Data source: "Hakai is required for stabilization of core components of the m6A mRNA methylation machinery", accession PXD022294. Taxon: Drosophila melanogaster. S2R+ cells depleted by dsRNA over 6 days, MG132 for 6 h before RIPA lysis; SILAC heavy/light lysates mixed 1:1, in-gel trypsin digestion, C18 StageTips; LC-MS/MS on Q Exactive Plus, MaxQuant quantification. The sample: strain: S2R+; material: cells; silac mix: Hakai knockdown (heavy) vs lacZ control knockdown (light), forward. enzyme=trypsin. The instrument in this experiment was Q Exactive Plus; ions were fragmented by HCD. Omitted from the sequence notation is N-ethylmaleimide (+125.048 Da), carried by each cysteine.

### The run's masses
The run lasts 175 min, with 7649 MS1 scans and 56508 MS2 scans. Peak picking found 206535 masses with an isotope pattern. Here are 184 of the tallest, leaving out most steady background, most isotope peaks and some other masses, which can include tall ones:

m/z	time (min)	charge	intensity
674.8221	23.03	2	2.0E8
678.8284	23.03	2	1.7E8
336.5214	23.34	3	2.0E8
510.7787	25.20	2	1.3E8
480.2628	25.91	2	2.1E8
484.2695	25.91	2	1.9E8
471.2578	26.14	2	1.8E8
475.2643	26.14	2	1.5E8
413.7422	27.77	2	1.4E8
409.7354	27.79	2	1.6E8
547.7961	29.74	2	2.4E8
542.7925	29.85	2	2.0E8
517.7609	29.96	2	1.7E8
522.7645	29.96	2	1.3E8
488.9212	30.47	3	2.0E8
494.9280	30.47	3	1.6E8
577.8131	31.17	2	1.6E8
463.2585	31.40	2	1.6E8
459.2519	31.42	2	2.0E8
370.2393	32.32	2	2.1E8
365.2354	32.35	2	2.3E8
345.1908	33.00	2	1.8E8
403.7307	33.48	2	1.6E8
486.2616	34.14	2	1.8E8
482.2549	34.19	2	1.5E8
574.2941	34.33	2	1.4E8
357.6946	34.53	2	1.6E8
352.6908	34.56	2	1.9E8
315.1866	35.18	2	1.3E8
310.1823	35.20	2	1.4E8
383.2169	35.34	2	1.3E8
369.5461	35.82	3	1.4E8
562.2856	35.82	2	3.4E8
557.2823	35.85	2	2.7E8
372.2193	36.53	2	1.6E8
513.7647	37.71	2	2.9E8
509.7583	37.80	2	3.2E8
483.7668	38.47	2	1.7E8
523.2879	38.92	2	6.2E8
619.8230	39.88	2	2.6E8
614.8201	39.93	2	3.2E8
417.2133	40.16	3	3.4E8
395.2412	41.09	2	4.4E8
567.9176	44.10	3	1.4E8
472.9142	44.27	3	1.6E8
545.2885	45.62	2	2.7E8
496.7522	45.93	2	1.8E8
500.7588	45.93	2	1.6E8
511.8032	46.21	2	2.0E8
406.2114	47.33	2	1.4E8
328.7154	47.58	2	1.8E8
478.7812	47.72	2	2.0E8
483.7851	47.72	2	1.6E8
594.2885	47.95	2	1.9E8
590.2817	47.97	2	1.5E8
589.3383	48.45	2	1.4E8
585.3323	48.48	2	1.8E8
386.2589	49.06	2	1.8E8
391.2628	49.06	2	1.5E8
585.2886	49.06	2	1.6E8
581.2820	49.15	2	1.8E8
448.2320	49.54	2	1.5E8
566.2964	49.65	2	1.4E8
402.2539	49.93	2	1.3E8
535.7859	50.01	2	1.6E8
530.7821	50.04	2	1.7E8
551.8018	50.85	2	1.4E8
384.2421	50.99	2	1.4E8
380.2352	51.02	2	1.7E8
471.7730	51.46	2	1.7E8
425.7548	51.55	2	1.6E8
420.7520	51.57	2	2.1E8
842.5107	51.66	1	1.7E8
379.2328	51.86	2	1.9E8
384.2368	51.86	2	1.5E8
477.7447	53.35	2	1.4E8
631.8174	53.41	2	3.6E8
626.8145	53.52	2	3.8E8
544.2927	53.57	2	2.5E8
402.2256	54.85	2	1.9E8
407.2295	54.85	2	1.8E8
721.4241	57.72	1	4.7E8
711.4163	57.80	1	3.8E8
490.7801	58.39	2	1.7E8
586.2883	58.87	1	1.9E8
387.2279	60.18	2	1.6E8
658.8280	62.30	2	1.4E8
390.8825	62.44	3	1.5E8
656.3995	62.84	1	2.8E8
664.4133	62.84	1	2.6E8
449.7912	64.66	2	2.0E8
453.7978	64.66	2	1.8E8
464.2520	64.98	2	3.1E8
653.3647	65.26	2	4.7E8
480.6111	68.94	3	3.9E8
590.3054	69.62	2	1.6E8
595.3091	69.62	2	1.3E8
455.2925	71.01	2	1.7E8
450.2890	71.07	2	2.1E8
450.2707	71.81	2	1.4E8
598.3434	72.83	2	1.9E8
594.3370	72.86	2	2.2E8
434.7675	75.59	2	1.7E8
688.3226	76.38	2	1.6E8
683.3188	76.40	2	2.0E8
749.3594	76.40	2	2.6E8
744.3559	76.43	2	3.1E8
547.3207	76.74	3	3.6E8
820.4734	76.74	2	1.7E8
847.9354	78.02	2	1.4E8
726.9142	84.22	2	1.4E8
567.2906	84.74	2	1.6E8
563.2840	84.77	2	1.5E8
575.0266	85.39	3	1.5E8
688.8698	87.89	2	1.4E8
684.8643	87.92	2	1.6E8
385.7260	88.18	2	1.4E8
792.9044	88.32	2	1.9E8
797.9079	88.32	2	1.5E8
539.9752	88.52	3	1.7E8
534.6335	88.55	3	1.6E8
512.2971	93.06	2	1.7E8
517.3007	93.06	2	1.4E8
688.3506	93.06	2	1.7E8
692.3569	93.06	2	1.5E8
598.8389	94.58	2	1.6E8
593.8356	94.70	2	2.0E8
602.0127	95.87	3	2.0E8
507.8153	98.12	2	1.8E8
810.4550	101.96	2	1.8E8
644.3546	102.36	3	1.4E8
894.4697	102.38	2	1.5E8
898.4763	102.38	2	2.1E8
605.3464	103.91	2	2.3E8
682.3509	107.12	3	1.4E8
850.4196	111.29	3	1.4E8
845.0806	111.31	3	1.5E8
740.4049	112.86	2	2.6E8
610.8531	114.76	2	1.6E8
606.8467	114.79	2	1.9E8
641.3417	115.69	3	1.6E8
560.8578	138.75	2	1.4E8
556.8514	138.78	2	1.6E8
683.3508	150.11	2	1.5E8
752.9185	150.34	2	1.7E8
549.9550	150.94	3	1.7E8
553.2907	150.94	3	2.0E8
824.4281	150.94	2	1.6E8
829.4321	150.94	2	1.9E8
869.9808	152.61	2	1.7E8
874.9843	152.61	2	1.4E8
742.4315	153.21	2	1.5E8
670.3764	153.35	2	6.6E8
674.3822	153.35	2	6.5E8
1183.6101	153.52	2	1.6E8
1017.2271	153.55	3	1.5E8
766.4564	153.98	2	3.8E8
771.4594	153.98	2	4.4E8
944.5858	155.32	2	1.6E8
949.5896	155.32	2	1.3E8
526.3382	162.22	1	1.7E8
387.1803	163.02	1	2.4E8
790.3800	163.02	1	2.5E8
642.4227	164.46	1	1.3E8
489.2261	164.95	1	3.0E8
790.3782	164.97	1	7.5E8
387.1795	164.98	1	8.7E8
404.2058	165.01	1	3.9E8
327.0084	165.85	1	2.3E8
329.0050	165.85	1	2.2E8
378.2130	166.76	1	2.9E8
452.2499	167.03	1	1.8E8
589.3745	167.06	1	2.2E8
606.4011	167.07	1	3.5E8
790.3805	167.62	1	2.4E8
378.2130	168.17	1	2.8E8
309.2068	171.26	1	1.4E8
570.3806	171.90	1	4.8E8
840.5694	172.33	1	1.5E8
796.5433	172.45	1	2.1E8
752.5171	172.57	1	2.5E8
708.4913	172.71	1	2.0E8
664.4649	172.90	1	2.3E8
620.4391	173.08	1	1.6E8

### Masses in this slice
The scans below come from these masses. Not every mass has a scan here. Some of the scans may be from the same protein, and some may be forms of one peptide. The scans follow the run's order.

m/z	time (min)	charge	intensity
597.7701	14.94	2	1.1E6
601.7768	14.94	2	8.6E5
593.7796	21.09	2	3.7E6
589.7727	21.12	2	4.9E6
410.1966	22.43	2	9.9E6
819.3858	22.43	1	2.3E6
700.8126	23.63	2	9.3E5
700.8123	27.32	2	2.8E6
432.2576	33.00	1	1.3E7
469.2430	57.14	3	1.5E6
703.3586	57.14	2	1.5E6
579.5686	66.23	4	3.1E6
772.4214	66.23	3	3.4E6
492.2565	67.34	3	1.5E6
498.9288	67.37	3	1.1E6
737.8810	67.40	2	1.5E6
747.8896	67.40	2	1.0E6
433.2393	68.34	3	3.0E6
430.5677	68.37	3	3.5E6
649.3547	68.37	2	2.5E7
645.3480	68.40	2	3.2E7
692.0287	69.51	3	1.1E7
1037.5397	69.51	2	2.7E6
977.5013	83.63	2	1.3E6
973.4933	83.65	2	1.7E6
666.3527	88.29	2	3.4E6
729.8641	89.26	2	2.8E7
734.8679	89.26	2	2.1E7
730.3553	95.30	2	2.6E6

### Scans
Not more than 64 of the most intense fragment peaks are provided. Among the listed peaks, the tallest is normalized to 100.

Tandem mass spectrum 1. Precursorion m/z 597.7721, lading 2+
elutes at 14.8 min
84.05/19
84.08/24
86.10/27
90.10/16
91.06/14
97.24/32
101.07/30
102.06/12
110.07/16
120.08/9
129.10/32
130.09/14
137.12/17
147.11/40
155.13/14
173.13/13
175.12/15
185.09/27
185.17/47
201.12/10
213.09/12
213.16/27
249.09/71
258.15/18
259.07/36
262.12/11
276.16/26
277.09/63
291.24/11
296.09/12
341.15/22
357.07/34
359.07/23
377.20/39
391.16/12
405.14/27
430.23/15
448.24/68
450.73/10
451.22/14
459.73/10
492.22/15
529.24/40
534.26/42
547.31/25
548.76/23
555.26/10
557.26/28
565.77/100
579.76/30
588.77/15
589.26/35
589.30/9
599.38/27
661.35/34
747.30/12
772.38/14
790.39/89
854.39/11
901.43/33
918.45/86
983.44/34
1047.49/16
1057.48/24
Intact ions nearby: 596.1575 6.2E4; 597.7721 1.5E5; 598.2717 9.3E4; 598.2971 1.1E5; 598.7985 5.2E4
Fragment matches:
mz,ion
147.11,y1+ +K
276.16,y2+ +E
377.20,y3+ +T
448.24,y4+ +A
547.31,y5+ +V
661.35,y6+ +N
790.39,y7+ +E
918.45,y8+ +Q
459.73,y8++
1047.49,y9+ +E
277.09,b2+ +M(+15.99)E
405.14,b3+ +Q
747.30,b6+ +ENV
129.10,y1-H2O+
130.09,y1-NH3+
258.15,y2-H2O+
430.23,y4-H2O+
772.38,y7-H2O+
901.43,y8-NH3+
450.73,y8-H2O++
451.22,y8-NH3++
213.09,b2-CH4SO+
259.07,b2-H2O+
341.15,b3-CH4SO+
249.09,a2+
565.77,parent-CH4SO++
588.77,parent-H2O++
589.26,parent-NH3++
84.05,imm E-H2O
84.08,imm K-NH3
101.07,imm Q
102.06,imm E
Matches:
  M(+15.99)EQENVATEK [0.99]

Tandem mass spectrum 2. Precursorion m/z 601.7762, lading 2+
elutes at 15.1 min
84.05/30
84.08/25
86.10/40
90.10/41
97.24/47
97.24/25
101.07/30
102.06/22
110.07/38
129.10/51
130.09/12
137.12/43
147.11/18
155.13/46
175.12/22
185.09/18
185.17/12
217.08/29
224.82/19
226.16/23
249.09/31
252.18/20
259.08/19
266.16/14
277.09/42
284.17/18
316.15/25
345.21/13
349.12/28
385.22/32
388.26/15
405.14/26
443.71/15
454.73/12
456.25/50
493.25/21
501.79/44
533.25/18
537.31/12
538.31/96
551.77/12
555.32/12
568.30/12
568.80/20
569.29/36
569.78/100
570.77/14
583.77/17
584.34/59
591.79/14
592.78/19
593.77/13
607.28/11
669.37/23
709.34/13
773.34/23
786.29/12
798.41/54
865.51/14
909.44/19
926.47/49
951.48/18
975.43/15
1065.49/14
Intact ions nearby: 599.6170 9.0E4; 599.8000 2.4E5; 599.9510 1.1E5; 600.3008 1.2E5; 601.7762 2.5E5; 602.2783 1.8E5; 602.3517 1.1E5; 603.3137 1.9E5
Relative to scan 1, this peptide measures about 8.01 Da heavier. The peaks in common include scan 1's b2+ and b3+. Shifted by that mass: that scan's y1+ to 155.13, y2+ to 284.17, y3+ to 385.22, y4+ to 456.25, y5+ to 555.32.
Fragment matches:
mz,ion
155.13,y1+ +K(+8.01)
284.17,y2+ +E
385.22,y3+ +T
456.25,y4+ +A
555.32,y5+ +V
669.37,y6+ +N
798.41,y7+ +E
926.47,y8+ +Q
277.09,b2+ +M(+15.99)E
405.14,b3+ +Q
137.12,y1-H2O+
266.16,y2-H2O+
909.44,y8-NH3+
454.73,y8-H2O++
259.08,b2-H2O+
249.09,a2+
569.78,parent-CH4SO++
84.05,imm E-H2O
101.07,imm Q
102.06,imm E
Matches:
  M(+15.99)EQENVATEK(+8.01) [0.99]

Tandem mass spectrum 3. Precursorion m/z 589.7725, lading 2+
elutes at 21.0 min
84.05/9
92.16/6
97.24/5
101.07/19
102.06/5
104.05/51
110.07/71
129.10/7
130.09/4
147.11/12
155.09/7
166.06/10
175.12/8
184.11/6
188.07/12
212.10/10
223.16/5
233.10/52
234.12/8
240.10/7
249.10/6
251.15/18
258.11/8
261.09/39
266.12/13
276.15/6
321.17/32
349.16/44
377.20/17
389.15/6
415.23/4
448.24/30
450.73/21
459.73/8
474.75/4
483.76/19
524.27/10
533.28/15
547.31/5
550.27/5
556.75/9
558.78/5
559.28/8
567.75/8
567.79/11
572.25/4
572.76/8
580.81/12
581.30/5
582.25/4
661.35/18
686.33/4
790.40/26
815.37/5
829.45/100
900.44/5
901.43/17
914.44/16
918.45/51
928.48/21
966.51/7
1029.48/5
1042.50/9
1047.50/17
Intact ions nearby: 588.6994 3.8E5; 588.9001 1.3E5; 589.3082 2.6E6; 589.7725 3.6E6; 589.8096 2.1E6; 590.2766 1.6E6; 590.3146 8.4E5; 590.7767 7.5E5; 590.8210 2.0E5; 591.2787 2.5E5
Relative to scan 1, the neutral mass is about 16.00 Da lighter. Shared peaks include scan 1's y3+, y4+, y5+, y6+, y7+, y8+, y8++ and y9+. Shifted by that mass: scan 1's b2+ to 261.09, b3+ to 389.15.
Fragment matches:
mz,ion
147.11,y1+ +K
276.15,y2+ +E
377.20,y3+ +T
448.24,y4+ +A
547.31,y5+ +V
661.35,y6+ +N
790.40,y7+ +E
918.45,y8+ +Q
459.73,y8++
1047.50,y9+ +E
261.09,b2+ +ME
389.15,b3+ +Q
129.10,y1-H2O+
130.09,y1-NH3+
900.44,y8-H2O+
901.43,y8-NH3+
450.73,y8-H2O++
1029.48,y9-H2O+
233.10,a2+
84.05,imm E-H2O
101.07,imm Q
102.06,imm E
104.05,imm M
Matches:
  MEQENVATEK [0.99]

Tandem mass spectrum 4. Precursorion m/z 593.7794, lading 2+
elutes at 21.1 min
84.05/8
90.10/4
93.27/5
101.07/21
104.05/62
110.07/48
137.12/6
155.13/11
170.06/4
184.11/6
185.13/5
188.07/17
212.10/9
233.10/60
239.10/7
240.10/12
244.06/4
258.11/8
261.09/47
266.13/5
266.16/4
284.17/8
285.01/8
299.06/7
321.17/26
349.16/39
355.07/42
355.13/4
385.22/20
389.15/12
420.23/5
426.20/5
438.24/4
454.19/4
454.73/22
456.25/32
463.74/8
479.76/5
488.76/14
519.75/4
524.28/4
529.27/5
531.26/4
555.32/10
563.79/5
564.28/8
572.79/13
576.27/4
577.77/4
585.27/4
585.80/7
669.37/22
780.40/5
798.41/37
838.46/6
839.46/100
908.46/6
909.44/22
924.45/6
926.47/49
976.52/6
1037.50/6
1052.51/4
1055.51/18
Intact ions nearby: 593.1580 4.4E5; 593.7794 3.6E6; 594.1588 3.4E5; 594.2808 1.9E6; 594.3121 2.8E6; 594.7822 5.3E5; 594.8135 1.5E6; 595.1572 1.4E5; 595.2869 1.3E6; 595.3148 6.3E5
Against scan 3, the neutral mass is about 8.01 Da heavier. The peaks in common include that scan's b2+ and b3+. Shifted by that mass: that scan's y1+ to 155.13, y2+ to 284.17, y3+ to 385.22, y4+ to 456.25, y5+ to 555.32.
Fragment matches:
mz,ion
155.13,y1+ +K(+8.01)
284.17,y2+ +E
385.22,y3+ +T
456.25,y4+ +A
555.32,y5+ +V
669.37,y6+ +N
798.41,y7+ +E
926.47,y8+ +Q
463.74,y8++
1055.51,y9+ +E
261.09,b2+ +ME
389.15,b3+ +Q
137.12,y1-H2O+
266.16,y2-H2O+
438.24,y4-H2O+
780.40,y7-H2O+
908.46,y8-H2O+
909.44,y8-NH3+
454.73,y8-H2O++
1037.50,y9-H2O+
519.75,y9-NH3++
233.10,a2+
585.27,parent-NH3++
240.10,EQ-H2O internal
258.11,EQ internal
84.05,imm E-H2O
101.07,imm Q
104.05,imm M
Matches:
  MEQENVATEK(+8.01) [0.99]

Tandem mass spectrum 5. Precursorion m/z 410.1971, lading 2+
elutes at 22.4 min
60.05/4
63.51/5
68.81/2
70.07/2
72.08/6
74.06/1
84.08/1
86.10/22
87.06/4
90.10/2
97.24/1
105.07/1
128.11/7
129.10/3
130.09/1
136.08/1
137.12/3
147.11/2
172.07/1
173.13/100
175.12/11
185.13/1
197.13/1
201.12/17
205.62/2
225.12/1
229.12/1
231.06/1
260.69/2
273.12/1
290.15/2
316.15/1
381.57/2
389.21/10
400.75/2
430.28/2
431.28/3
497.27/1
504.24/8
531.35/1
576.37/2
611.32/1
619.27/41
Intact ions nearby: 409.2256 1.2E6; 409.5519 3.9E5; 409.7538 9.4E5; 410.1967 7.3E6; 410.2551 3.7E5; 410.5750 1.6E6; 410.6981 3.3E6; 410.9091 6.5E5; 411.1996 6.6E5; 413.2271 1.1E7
Fragment matches:
mz,ion
175.12,y1+ +R
290.15,y2+ +D
389.21,y3+ +V
504.24,y4+ +D
619.27,y5+ +D
201.12,b2+ +SI
316.15,b3+ +D
273.12,y2-NH3+
60.05,a1+
173.13,a2+
229.12,ID internal
231.06,DD internal
72.08,imm V
86.10,imm L/I
Matches:
  SIDDVDR [0.90]

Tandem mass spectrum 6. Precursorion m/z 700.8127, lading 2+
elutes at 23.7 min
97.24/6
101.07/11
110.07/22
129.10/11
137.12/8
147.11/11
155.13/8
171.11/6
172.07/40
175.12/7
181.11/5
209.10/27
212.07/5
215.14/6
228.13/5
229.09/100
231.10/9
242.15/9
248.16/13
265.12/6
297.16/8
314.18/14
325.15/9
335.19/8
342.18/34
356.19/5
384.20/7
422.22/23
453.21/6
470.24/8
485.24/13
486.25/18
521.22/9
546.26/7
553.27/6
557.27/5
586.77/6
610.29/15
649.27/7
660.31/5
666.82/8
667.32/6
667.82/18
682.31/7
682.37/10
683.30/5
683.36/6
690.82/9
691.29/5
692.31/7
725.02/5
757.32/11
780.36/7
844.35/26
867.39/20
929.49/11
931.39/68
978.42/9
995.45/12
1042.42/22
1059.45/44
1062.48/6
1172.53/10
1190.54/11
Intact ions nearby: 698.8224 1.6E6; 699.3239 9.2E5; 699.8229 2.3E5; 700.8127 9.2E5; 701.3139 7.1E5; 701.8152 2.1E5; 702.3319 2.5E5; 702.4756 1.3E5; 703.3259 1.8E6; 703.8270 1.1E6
Fragment matches:
mz,ion
147.11,y1+ +K
248.16,y2+ +T
335.19,y3+ +S
422.22,y4+ +S
553.27,y5+ +M
610.29,y6+ +G
757.32,y7+ +M(+15.99)
844.35,y8+ +S
931.39,y9+ +S
1059.45,y10+ +Q
1172.53,y11+ +L
586.77,y11++
172.07,b2+ +NG
229.09,b3+ +G
342.18,b4+ +L
470.24,b5+ +Q
557.27,b6+ +S
129.10,y1-H2O+
780.36,y8-CH4SO+
867.39,y9-CH4SO+
995.45,y10-CH4SO+
1042.42,y10-NH3+
521.22,y10-H2O++
212.07,b3-NH3+
325.15,b4-NH3+
453.21,b5-NH3+
314.18,a4+
171.11,GL internal
228.13,GGL internal
242.15,LQ internal
356.19,GGLQ internal
101.07,imm Q
Matches:
  NGGLQSSM(+15.99)GMSSTK [0.99]

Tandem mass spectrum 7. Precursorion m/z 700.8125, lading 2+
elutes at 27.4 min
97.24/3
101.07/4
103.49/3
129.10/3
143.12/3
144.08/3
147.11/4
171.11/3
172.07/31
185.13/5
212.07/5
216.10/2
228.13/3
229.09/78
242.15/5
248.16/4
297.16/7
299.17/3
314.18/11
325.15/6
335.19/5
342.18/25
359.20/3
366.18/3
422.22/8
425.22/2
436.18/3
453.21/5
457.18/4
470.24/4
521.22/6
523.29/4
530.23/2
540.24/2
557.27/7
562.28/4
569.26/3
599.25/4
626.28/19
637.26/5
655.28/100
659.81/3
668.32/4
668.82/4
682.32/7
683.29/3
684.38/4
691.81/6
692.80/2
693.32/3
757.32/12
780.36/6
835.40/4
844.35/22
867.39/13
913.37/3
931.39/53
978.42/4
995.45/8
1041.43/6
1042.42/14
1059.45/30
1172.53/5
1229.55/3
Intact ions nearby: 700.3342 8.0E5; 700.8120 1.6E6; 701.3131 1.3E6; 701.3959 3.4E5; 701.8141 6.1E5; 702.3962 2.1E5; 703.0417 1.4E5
The same precursor as scan 6, but 4 min later. A modification may sit on another residue here, which would move the fragments between the two sites. The peaks in common include scan 6's y2+, y3+, y4+, y7+, y8+, y9+, y10+ and y11+.
Fragment matches:
mz,ion
147.11,y1+ +K
248.16,y2+ +T
335.19,y3+ +S
422.22,y4+ +S
569.26,y5+ +M(+15.99)
626.28,y6+ +G
757.32,y7+ +M
844.35,y8+ +S
931.39,y9+ +S
1059.45,y10+ +Q
530.23,y10++
1172.53,y11+ +L
1229.55,y12+ +G
172.07,b2+ +NG
229.09,b3+ +G
342.18,b4+ +L
470.24,b5+ +Q
557.27,b6+ +S
129.10,y1-H2O+
562.28,y6-CH4SO+
693.32,y7-CH4SO+
780.36,y8-CH4SO+
867.39,y9-CH4SO+
913.37,y9-H2O+
995.45,y10-CH4SO+
1041.43,y10-H2O+
1042.42,y10-NH3+
521.22,y10-H2O++
212.07,b3-NH3+
325.15,b4-NH3+
453.21,b5-NH3+
540.24,b6-NH3+
144.08,a2+
314.18,a4+
691.81,parent-H2O++
143.12,GL-CO internal
171.11,GL internal
216.10,QS internal
228.13,GGL internal
242.15,LQ internal
299.17,GLQ internal
101.07,imm Q
Matches:
  NGGLQSSMGM(+15.99)SSTK [0.99]

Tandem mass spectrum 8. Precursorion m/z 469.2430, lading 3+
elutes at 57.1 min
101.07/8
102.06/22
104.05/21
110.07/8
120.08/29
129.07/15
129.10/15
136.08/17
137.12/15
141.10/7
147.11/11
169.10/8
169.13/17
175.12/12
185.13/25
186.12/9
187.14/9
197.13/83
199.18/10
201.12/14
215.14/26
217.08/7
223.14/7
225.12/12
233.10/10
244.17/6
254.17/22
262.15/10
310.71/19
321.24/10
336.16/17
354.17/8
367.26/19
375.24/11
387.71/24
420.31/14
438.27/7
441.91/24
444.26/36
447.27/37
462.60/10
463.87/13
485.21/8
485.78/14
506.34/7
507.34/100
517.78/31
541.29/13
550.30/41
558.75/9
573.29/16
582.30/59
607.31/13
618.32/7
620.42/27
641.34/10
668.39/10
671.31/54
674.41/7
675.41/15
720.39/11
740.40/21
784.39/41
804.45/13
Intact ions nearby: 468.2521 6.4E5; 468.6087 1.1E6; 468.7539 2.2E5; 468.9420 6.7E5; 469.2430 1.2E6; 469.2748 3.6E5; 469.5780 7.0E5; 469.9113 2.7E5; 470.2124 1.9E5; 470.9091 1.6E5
Fragment matches:
mz,ion
175.12,y1+ +R
262.15,y2+ +S
375.24,y3+ +L
618.32,y5+ +NE
387.71,y6++ +R
444.26,y7++ +L
517.78,y8++ +M(+15.99)
582.30,y9++ +E
485.78,y8-CH4SO++
550.30,y9-CH4SO++
573.29,y9-H2O++
225.12,b2-H2O+
354.17,b3-H2O+
102.06,a1+
215.14,a2+
104.05,imm M
Matches:
  EIEM(+15.99)LRNELSR [0.99]

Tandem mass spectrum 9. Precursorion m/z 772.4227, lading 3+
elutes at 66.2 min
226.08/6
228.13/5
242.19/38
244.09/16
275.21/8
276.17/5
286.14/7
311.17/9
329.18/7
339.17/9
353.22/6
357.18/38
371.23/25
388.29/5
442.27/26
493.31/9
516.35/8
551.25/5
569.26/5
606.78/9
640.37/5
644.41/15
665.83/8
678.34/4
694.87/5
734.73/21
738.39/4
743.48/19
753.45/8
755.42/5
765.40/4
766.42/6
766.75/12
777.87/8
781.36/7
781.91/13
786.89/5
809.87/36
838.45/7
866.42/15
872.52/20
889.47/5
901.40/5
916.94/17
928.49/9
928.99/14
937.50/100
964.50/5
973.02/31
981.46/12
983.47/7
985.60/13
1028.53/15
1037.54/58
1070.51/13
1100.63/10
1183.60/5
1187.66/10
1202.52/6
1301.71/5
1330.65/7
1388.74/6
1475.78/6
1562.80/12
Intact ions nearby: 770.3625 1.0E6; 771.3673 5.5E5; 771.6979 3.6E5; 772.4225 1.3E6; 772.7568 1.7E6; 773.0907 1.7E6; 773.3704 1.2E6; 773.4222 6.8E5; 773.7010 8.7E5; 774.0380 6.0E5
Fragment matches:
mz,ion
275.21,y2+ +KK
388.29,y3+ +L
516.35,y4+ +Q
644.41,y5+ +Q
743.48,y6+ +V
872.52,y7+ +E
985.60,y8+ +L
493.31,y8++
1100.63,y9+ +D
1187.66,y10+ +S
1301.71,y11+ +N
1388.74,y12+ +S
694.87,y12++
1475.78,y13+ +S
738.39,y13++
1562.80,y14+ +S
781.91,y14++
838.45,y15++ +L
937.50,y17++ +PT
973.02,y18++ +A
1037.54,y19++ +E
734.73,y20+++ +K
242.19,b2+ +LK
371.23,b3+ +E
442.27,b4+ +A
640.37,b6+ +PT
753.45,b7+ +L
1330.65,b13+
665.83,b13++
786.89,b15++ +LE
928.49,y17-H2O++
928.99,y17-NH3++
1028.53,y19-H2O++
353.22,b3-H2O+
766.42,parent-H2O+++
766.75,parent-NH3+++
228.13,VQ internal
311.17,KEA-H2O internal
329.18,KEA internal
339.17,EVQ-H2O internal
357.18,EVQ internal
Matches:
  LKEAPTLSSSNSDLEVQQLKK [0.99]

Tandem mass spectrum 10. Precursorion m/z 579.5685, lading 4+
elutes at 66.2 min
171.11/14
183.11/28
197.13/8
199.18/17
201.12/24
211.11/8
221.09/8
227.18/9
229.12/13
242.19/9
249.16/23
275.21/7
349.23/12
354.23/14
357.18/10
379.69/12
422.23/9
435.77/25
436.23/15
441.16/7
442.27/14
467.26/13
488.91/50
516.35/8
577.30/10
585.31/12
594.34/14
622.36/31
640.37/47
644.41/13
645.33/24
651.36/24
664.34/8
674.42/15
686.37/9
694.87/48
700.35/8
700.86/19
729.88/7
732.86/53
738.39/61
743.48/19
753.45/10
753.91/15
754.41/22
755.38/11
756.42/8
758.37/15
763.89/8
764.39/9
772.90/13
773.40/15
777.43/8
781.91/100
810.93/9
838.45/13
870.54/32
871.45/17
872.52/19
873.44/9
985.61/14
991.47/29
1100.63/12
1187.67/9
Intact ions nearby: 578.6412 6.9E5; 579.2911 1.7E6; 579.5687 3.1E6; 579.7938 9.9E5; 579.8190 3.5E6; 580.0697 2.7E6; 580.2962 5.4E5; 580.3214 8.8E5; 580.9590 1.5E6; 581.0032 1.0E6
Same neutral mass as scan 9, at another charge and at about the same time. Recurring here: scan 9's y7+, y8+, y9+, y10+, y12++, y13++, y14++ and y15++.
Fragment matches:
mz,ion
275.21,y2+ +KK
516.35,y4+ +QL
644.41,y5+ +Q
743.48,y6+ +V
872.52,y7+ +E
985.61,y8+ +L
1100.63,y9+ +D
1187.67,y10+ +S
594.34,y10++
651.36,y11++ +N
694.87,y12++ +S
738.39,y13++ +S
781.91,y14++ +S
838.45,y15++ +L
242.19,b2+ +LK
442.27,b4+ +EA
640.37,b6+ +PT
753.45,b7+ +L
686.37,y12-NH3++
729.88,y13-NH3++
772.90,y14-H2O++
773.40,y14-NH3++
622.36,b6-H2O+
183.11,LS-H2O internal
201.12,LS internal
229.12,DL internal
357.18,EVQ internal
Matches:
  LKEAPTLSSSNSDLEVQQLKK [0.99]

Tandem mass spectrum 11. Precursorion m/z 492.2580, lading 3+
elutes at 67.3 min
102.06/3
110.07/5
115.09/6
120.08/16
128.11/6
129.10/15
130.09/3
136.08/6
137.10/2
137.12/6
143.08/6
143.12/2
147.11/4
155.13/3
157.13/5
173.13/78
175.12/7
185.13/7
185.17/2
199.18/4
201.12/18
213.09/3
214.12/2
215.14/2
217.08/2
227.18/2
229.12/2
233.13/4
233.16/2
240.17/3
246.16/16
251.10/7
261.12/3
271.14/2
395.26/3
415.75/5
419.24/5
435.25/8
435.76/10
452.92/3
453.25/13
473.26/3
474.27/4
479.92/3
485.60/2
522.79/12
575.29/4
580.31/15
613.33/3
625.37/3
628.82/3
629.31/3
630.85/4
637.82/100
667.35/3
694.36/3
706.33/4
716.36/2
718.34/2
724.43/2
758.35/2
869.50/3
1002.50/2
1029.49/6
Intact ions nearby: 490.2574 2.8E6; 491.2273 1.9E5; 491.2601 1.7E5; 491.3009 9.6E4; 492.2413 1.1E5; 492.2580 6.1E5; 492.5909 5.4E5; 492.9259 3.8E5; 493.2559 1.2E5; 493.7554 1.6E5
Fragment matches:
mz,ion
175.12,y1+ +R
246.16,y2+ +A
474.27,y4+ +VE
415.75,y7++ +RSI
473.26,y8++ +D
522.79,y9++ +V
580.31,y10++ +D
637.82,y11++ +D
694.36,y12++ +I
201.12,b2+ +SI
628.82,y11-H2O++
629.31,y11-NH3++
173.13,a2+
229.12,ID internal
102.06,imm E
Matches:
  SIDDVDRSIVEAR [0.99]

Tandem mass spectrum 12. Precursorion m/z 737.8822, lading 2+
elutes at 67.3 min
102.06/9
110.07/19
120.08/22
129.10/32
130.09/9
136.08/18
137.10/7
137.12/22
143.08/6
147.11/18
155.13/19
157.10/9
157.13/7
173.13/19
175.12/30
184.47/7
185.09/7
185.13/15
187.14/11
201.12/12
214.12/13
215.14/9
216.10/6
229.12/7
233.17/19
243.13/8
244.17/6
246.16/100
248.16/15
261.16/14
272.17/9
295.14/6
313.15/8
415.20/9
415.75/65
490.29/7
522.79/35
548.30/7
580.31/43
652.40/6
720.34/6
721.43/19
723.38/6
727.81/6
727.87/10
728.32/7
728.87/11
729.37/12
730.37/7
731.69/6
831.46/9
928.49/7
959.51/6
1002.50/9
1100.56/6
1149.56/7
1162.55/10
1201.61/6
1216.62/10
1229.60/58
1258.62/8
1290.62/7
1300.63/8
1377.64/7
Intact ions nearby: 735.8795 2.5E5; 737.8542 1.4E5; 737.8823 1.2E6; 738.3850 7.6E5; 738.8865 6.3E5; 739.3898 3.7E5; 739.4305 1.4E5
The same neutral mass as scan 11, at another charge and at about the same time. The peaks in common include scan 11's b2+, y1+, y2+, y7++, y9++ and y10++.
Fragment matches:
mz,ion
175.12,y1+ +R
246.16,y2+ +A
415.75,y7++
522.79,y9++ +VD
580.31,y10++ +D
201.12,b2+ +SI
1100.56,b10+
1229.60,b11+ +E
928.49,y8-NH3+
173.13,a2+
1201.61,a11+
728.87,parent-H2O++
229.12,ID internal
102.06,imm E
729.37,parent-H2O++ M+1
Matches:
  SIDDVDRSIVEAR [0.99]

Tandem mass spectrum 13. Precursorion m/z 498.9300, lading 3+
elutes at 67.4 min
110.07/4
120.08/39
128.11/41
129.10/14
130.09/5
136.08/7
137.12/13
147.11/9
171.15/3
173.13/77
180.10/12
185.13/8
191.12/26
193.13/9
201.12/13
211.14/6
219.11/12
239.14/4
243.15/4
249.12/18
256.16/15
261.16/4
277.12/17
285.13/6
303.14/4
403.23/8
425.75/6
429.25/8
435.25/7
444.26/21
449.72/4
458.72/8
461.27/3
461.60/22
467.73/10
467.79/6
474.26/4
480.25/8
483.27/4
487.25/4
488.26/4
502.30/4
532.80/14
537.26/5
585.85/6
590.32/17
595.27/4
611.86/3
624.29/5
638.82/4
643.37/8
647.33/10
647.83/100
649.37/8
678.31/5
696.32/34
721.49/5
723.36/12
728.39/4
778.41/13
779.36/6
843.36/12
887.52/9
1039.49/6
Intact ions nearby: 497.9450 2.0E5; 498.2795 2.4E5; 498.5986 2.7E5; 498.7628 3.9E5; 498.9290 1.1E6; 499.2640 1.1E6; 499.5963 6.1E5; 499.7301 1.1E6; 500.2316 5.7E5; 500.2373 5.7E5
Compared with scan 11, the neutral mass is about 20.02 Da heavier. The peaks in common include that scan's b2+. Moved by the same mass, divided by the ion's charge: that scan's y7++ to 425.75, y8++ to 483.27, y9++ to 532.80, y10++ to 590.32, y11++ to 647.83.
Fragment matches:
mz,ion
185.13,y1+ +R(+10.01)
256.16,y2+ +A
425.75,y7++
483.27,y8++ +D
532.80,y9++ +V
590.32,y10++ +D
647.83,y11++ +D
201.12,b2+ +SI
239.14,y2-NH3+
474.26,y8-H2O++
638.82,y11-H2O++
173.13,a2+
Matches:
  SIDDVDR(+10.01)SIVEAR(+10.01) [0.99]

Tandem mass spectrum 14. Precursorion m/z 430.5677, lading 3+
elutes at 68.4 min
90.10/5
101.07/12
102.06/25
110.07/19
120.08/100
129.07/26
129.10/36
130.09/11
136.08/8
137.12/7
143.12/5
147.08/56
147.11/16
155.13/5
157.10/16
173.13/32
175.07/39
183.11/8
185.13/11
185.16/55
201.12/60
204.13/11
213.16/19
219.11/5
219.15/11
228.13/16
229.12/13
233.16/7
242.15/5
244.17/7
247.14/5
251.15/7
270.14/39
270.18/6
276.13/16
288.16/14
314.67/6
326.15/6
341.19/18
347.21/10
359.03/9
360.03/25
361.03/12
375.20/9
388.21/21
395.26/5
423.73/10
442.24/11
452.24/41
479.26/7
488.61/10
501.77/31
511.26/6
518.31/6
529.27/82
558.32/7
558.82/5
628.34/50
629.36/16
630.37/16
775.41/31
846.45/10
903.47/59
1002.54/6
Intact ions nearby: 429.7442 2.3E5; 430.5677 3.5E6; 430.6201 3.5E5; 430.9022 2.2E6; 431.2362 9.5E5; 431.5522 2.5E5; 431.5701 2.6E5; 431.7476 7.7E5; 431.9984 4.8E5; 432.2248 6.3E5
Fragment matches:
mz,ion
147.11,y1+ +K
204.13,y2+ +G
341.19,y3+ +H
442.24,y4+ +T
529.27,y5+ +S
628.34,y6+ +V
314.67,y6++
775.41,y7+ +F
388.21,y7++
846.45,y8+ +A
423.73,y8++
903.47,y9+ +G
452.24,y9++
1002.54,y10+ +V
501.77,y10++
175.07,b2+ +SS
288.16,b3+ +L
129.10,y1-H2O+
130.09,y1-NH3+
511.26,y5-H2O+
270.14,b3-H2O+
147.08,a2+
101.07,GA-CO internal
129.07,GA internal
157.10,VG internal
173.13,SL-CO internal
183.11,SL-H2O internal
185.16,LV-CO internal
201.12,SL internal
213.16,LV internal
219.11,AF internal
219.15,FV-CO internal
228.13,VGA internal
247.14,FV internal
270.18,LVG internal
276.13,GAF internal
326.15,STH internal
375.20,VGAF internal
110.07,imm H
120.08,imm F
Matches:
  SSLVGAFVSTHGK [0.99]

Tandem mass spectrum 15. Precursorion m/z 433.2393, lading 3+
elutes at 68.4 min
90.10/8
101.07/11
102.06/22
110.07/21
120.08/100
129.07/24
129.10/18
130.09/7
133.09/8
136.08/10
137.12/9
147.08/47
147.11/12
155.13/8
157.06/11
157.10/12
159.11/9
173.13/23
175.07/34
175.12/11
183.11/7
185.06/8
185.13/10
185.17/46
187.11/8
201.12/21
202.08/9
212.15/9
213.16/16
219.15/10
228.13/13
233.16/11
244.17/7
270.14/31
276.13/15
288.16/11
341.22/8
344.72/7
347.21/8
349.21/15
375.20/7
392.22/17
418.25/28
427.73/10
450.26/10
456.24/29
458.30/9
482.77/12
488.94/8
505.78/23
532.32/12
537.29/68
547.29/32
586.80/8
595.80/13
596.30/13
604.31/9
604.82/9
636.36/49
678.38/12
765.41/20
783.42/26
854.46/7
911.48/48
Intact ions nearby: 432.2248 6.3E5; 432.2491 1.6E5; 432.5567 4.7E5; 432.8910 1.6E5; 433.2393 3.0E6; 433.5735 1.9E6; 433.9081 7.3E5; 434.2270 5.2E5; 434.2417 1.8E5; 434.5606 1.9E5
Against scan 14, the neutral mass is about 8.01 Da heavier. Shared peaks include that scan's b2+ and b3+. Shifted by that mass: that scan's y1+ to 155.13, y2+ to 212.15, y3+ to 349.21, y4+ to 450.26, y5+ to 537.29.
Fragment matches:
mz,ion
155.13,y1+ +K(+8.01)
212.15,y2+ +G
349.21,y3+ +H
450.26,y4+ +T
537.29,y5+ +S
636.36,y6+ +V
783.42,y7+ +F
392.22,y7++
854.46,y8+ +A
427.73,y8++
911.48,y9+ +G
456.24,y9++
505.78,y10++ +V
175.07,b2+ +SS
288.16,b3+ +L
137.12,y1-H2O+
765.41,y7-H2O+
157.06,b2-H2O+
270.14,b3-H2O+
147.08,a2+
101.07,GA-CO internal
129.07,GA internal
129.10,VG-CO internal
157.10,VG internal
159.11,VS-CO internal
173.13,SL-CO internal
183.11,SL-H2O internal
185.17,LV-CO internal
187.11,VS internal
201.12,SL internal
213.16,LV internal
228.13,VGA internal
276.13,GAF internal
341.22,LVGA internal
375.20,VGAF internal
110.07,imm H
120.08,imm F
Matches:
  SSLVGAFVSTHGK(+8.01) [0.99]

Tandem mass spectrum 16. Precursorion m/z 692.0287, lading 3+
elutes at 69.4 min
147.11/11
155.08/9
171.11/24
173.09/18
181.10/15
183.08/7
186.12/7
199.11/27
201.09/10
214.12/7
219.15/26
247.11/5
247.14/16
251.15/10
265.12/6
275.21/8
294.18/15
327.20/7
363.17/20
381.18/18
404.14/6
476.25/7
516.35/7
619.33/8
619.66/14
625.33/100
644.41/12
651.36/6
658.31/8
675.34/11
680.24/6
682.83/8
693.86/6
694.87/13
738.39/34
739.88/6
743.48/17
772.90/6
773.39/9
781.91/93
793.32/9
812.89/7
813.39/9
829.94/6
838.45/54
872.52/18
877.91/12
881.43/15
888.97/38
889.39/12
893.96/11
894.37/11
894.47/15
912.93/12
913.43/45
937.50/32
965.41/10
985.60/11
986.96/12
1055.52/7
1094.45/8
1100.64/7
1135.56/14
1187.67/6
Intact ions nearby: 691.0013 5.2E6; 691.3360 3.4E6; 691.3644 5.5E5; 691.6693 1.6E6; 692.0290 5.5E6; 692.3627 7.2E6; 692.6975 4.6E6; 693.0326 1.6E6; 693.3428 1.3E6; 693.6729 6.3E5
Against scan 10, this peptide measures about 241.18 Da lighter. The peaks in common include that scan's y8+, y9+, y10+, y11++, y12++, y13++, y14++ and y15++. Shifted by that mass: that scan's b4+ to 201.09 (b2+ here).
Fragment matches:
mz,ion
147.11,y1+ +K
275.21,y2+ +K
516.35,y4+ +QL
644.41,y5+ +Q
743.48,y6+ +V
872.52,y7+ +E
985.60,y8+ +L
1100.64,y9+ +D
1187.67,y10+ +S
651.36,y11++ +N
694.87,y12++ +S
738.39,y13++ +S
781.91,y14++ +S
838.45,y15++ +L
888.97,y16++ +T
937.50,y17++ +P
625.33,y17+++
201.09,b2+ +EA
772.90,y14-H2O++
773.39,y14-NH3++
829.94,y15-NH3++
183.08,b2-H2O+
381.18,b4-H2O+
173.09,a2+
171.11,PT-CO internal
181.10,PT-H2O internal
199.11,PT internal
404.14,SNSD internal
Matches:
  EAPTLSSSNSDLEVQQLKK [0.99]

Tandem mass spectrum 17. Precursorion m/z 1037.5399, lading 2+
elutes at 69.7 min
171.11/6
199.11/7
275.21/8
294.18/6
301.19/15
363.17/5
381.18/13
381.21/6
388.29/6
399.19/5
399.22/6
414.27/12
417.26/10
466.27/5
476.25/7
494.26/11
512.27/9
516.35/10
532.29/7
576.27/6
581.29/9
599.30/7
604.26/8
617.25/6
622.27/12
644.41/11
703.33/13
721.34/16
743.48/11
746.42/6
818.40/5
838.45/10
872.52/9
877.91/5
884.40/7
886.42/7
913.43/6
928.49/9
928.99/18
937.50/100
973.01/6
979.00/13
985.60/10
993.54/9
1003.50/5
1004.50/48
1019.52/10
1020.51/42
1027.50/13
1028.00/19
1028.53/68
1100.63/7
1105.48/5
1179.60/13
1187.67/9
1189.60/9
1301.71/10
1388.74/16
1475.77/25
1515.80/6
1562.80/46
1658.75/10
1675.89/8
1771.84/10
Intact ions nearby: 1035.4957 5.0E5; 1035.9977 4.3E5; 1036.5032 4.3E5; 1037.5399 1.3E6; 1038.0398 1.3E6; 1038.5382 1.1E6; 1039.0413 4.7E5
The same neutral mass as scan 16, at another charge and at about the same time. Shared peaks include that scan's y5+, y6+, y7+, y8+, y9+, y10+, y15++ and y17++.
Fragment matches:
mz,ion
275.21,y2+ +KK
388.29,y3+ +L
516.35,y4+ +Q
644.41,y5+ +Q
743.48,y6+ +V
872.52,y7+ +E
985.60,y8+ +L
1100.63,y9+ +D
1187.67,y10+ +S
1301.71,y11+ +N
1388.74,y12+ +S
1475.77,y13+ +S
1562.80,y14+ +S
1675.89,y15+ +L
838.45,y15++
937.50,y17++ +PT
973.01,y18++ +A
399.19,b4+
512.27,b5+ +L
599.30,b6+ +S
928.49,y17-H2O++
928.99,y17-NH3++
381.18,b4-H2O+
494.26,b5-H2O+
581.29,b6-H2O+
1028.53,parent-H2O++
171.11,PT-CO internal
199.11,PT internal
399.22,PTLS internal
Matches:
  EAPTLSSSNSDLEVQQLKK [0.99]

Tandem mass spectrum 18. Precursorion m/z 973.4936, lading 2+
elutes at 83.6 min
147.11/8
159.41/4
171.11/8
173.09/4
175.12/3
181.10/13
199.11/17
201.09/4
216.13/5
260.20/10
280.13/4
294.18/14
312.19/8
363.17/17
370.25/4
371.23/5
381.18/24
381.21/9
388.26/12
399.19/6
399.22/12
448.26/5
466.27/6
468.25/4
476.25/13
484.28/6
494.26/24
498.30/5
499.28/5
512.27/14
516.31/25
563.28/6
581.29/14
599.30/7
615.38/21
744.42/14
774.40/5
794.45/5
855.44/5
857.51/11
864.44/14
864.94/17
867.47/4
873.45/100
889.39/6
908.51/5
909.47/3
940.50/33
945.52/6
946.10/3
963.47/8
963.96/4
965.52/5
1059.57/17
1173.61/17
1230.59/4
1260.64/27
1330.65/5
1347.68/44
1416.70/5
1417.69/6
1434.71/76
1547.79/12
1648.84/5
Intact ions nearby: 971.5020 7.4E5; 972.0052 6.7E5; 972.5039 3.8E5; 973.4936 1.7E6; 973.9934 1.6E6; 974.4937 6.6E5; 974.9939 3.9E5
Against scan 16, the neutral mass is about 128.09 Da lighter. Recurring here: scan 16's b2+ and y1+. Shifted by that mass: scan 16's y4+ to 388.26 (y3+ here), y5+ to 516.31 (y4+ here), y6+ to 615.38 (y5+ here), y7+ to 744.42 (y6+ here), y8+ to 857.51 (y7+ here).
Fragment matches:
mz,ion
147.11,y1+ +K
260.20,y2+ +L
388.26,y3+ +Q
516.31,y4+ +Q
615.38,y5+ +V
744.42,y6+ +E
857.51,y7+ +L
1059.57,y9+ +SD
1173.61,y10+ +N
1260.64,y11+ +S
1347.68,y12+ +S
1434.71,y13+ +S
1547.79,y14+ +L
774.40,y14++
1648.84,y15+ +T
873.45,y16++ +P
201.09,b2+ +EA
399.19,b4+ +PT
512.27,b5+ +L
599.30,b6+ +S
370.25,y3-H2O+
371.23,y3-NH3+
498.30,y4-H2O+
499.28,y4-NH3+
1330.65,y12-NH3+
1416.70,y13-H2O+
1417.69,y13-NH3+
864.44,y16-H2O++
864.94,y16-NH3++
280.13,b3-H2O+
381.18,b4-H2O+
494.26,b5-H2O+
581.29,b6-H2O+
173.09,a2+
484.28,a5+
171.11,PT-CO internal
181.10,PT-H2O internal
199.11,PT internal
294.18,PTL-H2O internal
312.19,PTL internal
399.22,PTLS internal
Matches:
  EAPTLSSSNSDLEVQQLK [0.99]

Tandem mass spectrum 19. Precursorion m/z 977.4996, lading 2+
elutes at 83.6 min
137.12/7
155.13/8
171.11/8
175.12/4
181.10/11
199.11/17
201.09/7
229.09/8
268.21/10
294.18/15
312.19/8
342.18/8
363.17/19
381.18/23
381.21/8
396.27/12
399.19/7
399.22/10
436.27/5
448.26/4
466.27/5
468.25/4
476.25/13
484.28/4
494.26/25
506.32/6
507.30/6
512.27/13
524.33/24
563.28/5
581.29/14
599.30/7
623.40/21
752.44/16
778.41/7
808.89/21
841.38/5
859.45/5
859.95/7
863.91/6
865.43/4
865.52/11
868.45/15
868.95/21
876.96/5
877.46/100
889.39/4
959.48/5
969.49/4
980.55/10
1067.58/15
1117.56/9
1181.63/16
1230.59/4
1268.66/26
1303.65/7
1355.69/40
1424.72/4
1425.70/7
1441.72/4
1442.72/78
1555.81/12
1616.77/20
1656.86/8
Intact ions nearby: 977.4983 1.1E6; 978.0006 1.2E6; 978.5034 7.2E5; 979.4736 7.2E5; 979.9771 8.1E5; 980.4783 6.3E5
Compared with scan 18, this peptide measures about 8.01 Da heavier. Shared peaks include scan 18's b2+, b4+, b5+ and b6+. Moved by the same mass: scan 18's y1+ to 155.13, y2+ to 268.21, y3+ to 396.27, y4+ to 524.33, y5+ to 623.40.
Fragment matches:
mz,ion
155.13,y1+ +K(+8.01)
268.21,y2+ +L
396.27,y3+ +Q
524.33,y4+ +Q
623.40,y5+ +V
752.44,y6+ +E
865.52,y7+ +L
980.55,y8+ +D
1067.58,y9+ +S
1181.63,y10+ +N
1268.66,y11+ +S
1355.69,y12+ +S
1442.72,y13+ +S
1555.81,y14+ +L
778.41,y14++
1656.86,y15+ +T
877.46,y16++ +P
201.09,b2+ +EA
399.19,b4+ +PT
512.27,b5+ +L
599.30,b6+ +S
137.12,y1-H2O+
506.32,y4-H2O+
507.30,y4-NH3+
1424.72,y13-H2O+
1425.70,y13-NH3+
868.45,y16-H2O++
868.95,y16-NH3++
381.18,b4-H2O+
494.26,b5-H2O+
581.29,b6-H2O+
484.28,a5+
171.11,PT-CO internal
181.10,PT-H2O internal
199.11,PT internal
294.18,PTL-H2O internal
312.19,PTL internal
399.22,PTLS internal
Matches:
  EAPTLSSSNSDLEVQQLK(+8.01) [0.99]

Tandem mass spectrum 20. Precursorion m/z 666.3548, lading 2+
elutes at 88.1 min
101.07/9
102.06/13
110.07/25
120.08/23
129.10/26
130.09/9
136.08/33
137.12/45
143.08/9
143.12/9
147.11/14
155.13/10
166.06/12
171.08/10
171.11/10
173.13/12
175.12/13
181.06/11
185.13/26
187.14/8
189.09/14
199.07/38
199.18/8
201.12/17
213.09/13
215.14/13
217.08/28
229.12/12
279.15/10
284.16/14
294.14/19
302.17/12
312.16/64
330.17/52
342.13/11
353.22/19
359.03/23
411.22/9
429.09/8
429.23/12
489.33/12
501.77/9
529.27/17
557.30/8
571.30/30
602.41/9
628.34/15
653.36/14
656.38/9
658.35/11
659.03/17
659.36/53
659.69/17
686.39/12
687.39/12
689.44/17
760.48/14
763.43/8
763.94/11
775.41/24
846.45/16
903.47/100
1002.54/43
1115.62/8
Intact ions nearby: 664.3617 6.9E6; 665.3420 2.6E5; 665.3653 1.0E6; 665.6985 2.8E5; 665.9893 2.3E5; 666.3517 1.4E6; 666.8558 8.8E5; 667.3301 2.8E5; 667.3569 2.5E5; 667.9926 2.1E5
Compared with scan 14, this peptide measures about 42.01 Da heavier. Shared peaks include that scan's y1+, y5+, y6+, y7+, y8+, y9+, y10+ and y10++. Moved by the same mass: that scan's b2+ to 217.08, b3+ to 330.17.
Fragment matches:
mz,ion
147.11,y1+ +K
529.27,y5+
628.34,y6+ +V
775.41,y7+ +F
846.45,y8+ +A
903.47,y9+ +G
1002.54,y10+ +V
501.77,y10++
1115.62,y11+ +L
217.08,b2+ +(+42.01)-SS
330.17,b3+ +L
429.23,b4+ +V
557.30,b6+ +GA
129.10,y1-H2O+
130.09,y1-NH3+
199.07,b2-H2O+
312.16,b3-H2O+
411.22,b4-H2O+
102.06,a1+
189.09,a2+
302.17,a3+
173.13,SL-CO internal
201.12,SL internal
110.07,imm H
120.08,imm F
Matches:
  (+42.01)-SSLVGAFVSTHGK [0.85]

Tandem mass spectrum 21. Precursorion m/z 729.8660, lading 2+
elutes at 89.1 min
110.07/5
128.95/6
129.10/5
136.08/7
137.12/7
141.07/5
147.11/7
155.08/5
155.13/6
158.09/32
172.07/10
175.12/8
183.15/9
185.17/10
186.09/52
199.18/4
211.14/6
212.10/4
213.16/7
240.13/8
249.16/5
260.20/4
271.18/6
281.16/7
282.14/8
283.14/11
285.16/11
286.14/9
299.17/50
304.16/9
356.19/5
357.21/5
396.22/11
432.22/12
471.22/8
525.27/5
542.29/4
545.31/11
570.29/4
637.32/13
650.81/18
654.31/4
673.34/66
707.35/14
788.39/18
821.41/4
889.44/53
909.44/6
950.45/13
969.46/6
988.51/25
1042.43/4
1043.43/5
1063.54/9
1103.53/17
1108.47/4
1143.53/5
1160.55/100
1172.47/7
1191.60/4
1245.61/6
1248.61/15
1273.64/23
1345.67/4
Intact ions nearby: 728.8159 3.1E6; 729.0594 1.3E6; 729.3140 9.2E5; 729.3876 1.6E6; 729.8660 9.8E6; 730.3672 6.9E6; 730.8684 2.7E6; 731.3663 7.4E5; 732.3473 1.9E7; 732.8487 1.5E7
Fragment matches:
mz,ion
175.12,y1+ +R
304.16,y2+ +E
432.22,y3+ +Q
545.31,y4+ +L
788.39,y6+ +NE
889.44,y7+ +T
988.51,y8+ +V
1103.53,y9+ +D
1160.55,y10+ +G
1273.64,y11+ +L
637.32,y11++
186.09,b2+ +NA
299.17,b3+ +L
356.19,b4+ +G
471.22,b5+ +D
570.29,b6+ +V
1143.53,y10-NH3+
281.16,b3-H2O+
282.14,b3-NH3+
654.31,b7-NH3+
158.09,a2+
271.18,a3+
542.29,a6+
286.14,LGD internal
Matches:
  NALGDVTNELQER [0.99]

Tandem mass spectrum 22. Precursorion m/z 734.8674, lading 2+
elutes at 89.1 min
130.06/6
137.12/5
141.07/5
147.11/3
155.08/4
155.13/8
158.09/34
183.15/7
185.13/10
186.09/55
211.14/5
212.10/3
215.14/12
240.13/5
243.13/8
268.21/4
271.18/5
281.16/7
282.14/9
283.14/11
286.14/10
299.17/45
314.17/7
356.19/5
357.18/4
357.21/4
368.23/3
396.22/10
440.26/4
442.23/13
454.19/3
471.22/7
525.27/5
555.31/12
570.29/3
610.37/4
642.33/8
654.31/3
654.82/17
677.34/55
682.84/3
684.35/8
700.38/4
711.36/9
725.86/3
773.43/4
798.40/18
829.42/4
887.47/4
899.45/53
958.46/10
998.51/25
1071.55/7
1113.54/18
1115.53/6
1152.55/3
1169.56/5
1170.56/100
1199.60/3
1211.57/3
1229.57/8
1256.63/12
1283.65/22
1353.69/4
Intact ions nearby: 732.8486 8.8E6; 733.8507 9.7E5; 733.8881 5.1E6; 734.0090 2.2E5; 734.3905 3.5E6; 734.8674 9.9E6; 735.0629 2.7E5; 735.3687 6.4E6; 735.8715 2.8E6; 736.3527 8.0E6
Relative to scan 21, the neutral mass is about 10.00 Da heavier. Recurring here: that scan's b2+, b3+, b4+, b5+ and b6+. Shifted by that mass: scan 21's y1+ to 185.13, y2+ to 314.17, y3+ to 442.23, y4+ to 555.31, y6+ to 798.40.
Fragment matches:
mz,ion
185.13,y1+ +R(+10.01)
314.17,y2+ +E
442.23,y3+ +Q
555.31,y4+ +L
684.35,y5+ +E
798.40,y6+ +N
899.45,y7+ +T
998.51,y8+ +V
1113.54,y9+ +D
1170.56,y10+ +G
1283.65,y11+ +L
642.33,y11++
186.09,b2+ +NA
299.17,b3+ +L
356.19,b4+ +G
471.22,b5+ +D
570.29,b6+ +V
1152.55,y10-H2O+
281.16,b3-H2O+
282.14,b3-NH3+
454.19,b5-NH3+
654.31,b7-NH3+
158.09,a2+
271.18,a3+
725.86,parent-H2O++
215.14,EL-CO internal
243.13,EL internal
286.14,LGD internal
357.18,NEL internal
Matches:
  NALGDVTNELQER(+10.01) [0.99]

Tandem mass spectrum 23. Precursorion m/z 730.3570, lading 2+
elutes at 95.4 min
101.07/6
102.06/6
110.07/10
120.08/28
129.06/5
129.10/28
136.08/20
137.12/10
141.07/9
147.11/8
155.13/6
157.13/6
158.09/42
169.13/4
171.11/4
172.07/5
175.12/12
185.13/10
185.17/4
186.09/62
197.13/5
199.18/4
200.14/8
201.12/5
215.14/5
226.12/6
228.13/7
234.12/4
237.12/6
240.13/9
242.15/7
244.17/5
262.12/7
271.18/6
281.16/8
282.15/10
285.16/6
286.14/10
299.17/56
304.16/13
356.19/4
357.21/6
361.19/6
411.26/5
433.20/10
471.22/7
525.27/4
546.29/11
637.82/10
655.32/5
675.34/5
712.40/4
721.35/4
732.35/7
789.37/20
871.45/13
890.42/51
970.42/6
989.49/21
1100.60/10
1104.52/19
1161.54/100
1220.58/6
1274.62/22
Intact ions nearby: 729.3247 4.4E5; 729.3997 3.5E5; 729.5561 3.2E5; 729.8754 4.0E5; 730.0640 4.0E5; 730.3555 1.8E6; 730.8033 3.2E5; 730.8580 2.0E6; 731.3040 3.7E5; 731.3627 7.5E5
Relative to scan 21, this peptide measures about 0.98 Da heavier. Recurring here: that scan's b2+, b3+, b4+, b5+, y1+ and y2+. Moved by the same mass: scan 21's y3+ to 433.20, y4+ to 546.29, y6+ to 789.37, y7+ to 890.42, y8+ to 989.49.
Fragment matches:
mz,ion
175.12,y1+ +R
304.16,y2+ +E
433.20,y3+ +Q(+0.98)
546.29,y4+ +L
675.34,y5+ +E
789.37,y6+ +N
890.42,y7+ +T
989.49,y8+ +V
1104.52,y9+ +D
1161.54,y10+ +G
1274.62,y11+ +L
637.82,y11++
186.09,b2+ +NA
299.17,b3+ +L
356.19,b4+ +G
471.22,b5+ +D
281.16,b3-H2O+
282.15,b3-NH3+
158.09,a2+
271.18,a3+
721.35,parent-H2O++
157.13,AL-CO internal
171.11,LG internal
185.13,AL internal
201.12,VT internal
242.15,ALG internal
286.14,LGD internal
102.06,imm E
Matches:
  NALGDVTNELQ(+0.98)ER [0.99]

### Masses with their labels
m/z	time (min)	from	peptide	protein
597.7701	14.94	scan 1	M(+15.99)EQENVATEK	Stim
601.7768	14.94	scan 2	M(+15.99)EQENVATEK(+8.01)	Stim
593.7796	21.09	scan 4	MEQENVATEK(+8.01)	Stim
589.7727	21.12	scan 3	MEQENVATEK	Stim
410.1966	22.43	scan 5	SIDDVDR	Stim
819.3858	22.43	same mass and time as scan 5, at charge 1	SIDDVDR	Stim
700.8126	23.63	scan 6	NGGLQSSM(+15.99)GMSSTK	Stim
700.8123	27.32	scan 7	NGGLQSSMGM(+15.99)SSTK	Stim
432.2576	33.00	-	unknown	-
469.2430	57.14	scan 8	EIEM(+15.99)LRNELSR	Stim
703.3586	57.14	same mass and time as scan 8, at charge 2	EIEM(+15.99)LRNELSR	Stim
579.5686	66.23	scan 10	LKEAPTLSSSNSDLEVQQLKK	Stim
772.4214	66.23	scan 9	LKEAPTLSSSNSDLEVQQLKK	Stim
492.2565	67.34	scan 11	SIDDVDRSIVEAR	Stim
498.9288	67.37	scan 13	SIDDVDR(+10.01)SIVEAR(+10.01)	Stim
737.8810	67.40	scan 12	SIDDVDRSIVEAR	Stim
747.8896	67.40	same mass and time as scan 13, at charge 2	SIDDVDR(+10.01)SIVEAR(+10.01)	Stim
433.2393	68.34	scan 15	SSLVGAFVSTHGK(+8.01)	Stim
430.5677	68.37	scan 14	SSLVGAFVSTHGK	Stim
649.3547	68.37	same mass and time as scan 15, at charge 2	SSLVGAFVSTHGK(+8.01)	Stim
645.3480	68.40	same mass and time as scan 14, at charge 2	SSLVGAFVSTHGK	Stim
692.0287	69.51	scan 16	EAPTLSSSNSDLEVQQLKK	Stim
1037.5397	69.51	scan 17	EAPTLSSSNSDLEVQQLKK	Stim
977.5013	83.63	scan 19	EAPTLSSSNSDLEVQQLK(+8.01)	Stim
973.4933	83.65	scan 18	EAPTLSSSNSDLEVQQLK	Stim
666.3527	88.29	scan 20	(+42.01)-SSLVGAFVSTHGK	Stim
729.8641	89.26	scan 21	NALGDVTNELQER	Stim
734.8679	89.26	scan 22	NALGDVTNELQER(+10.01)	Stim
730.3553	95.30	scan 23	NALGDVTNELQ(+0.98)ER	Stim

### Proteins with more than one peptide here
- Scans 1, 2, 3, 4, 5, 6, 7, 8, 9, 10, 11, 12, 13, 14, 15, 16, 17, 18, 19, 20, 21, 22 and 23: 10 peptides of Stromal interaction molecule homolog (Stim, P83094). These scans cover residues 350-359, 366-397, 454-492 and 524-537 of its 570 residues.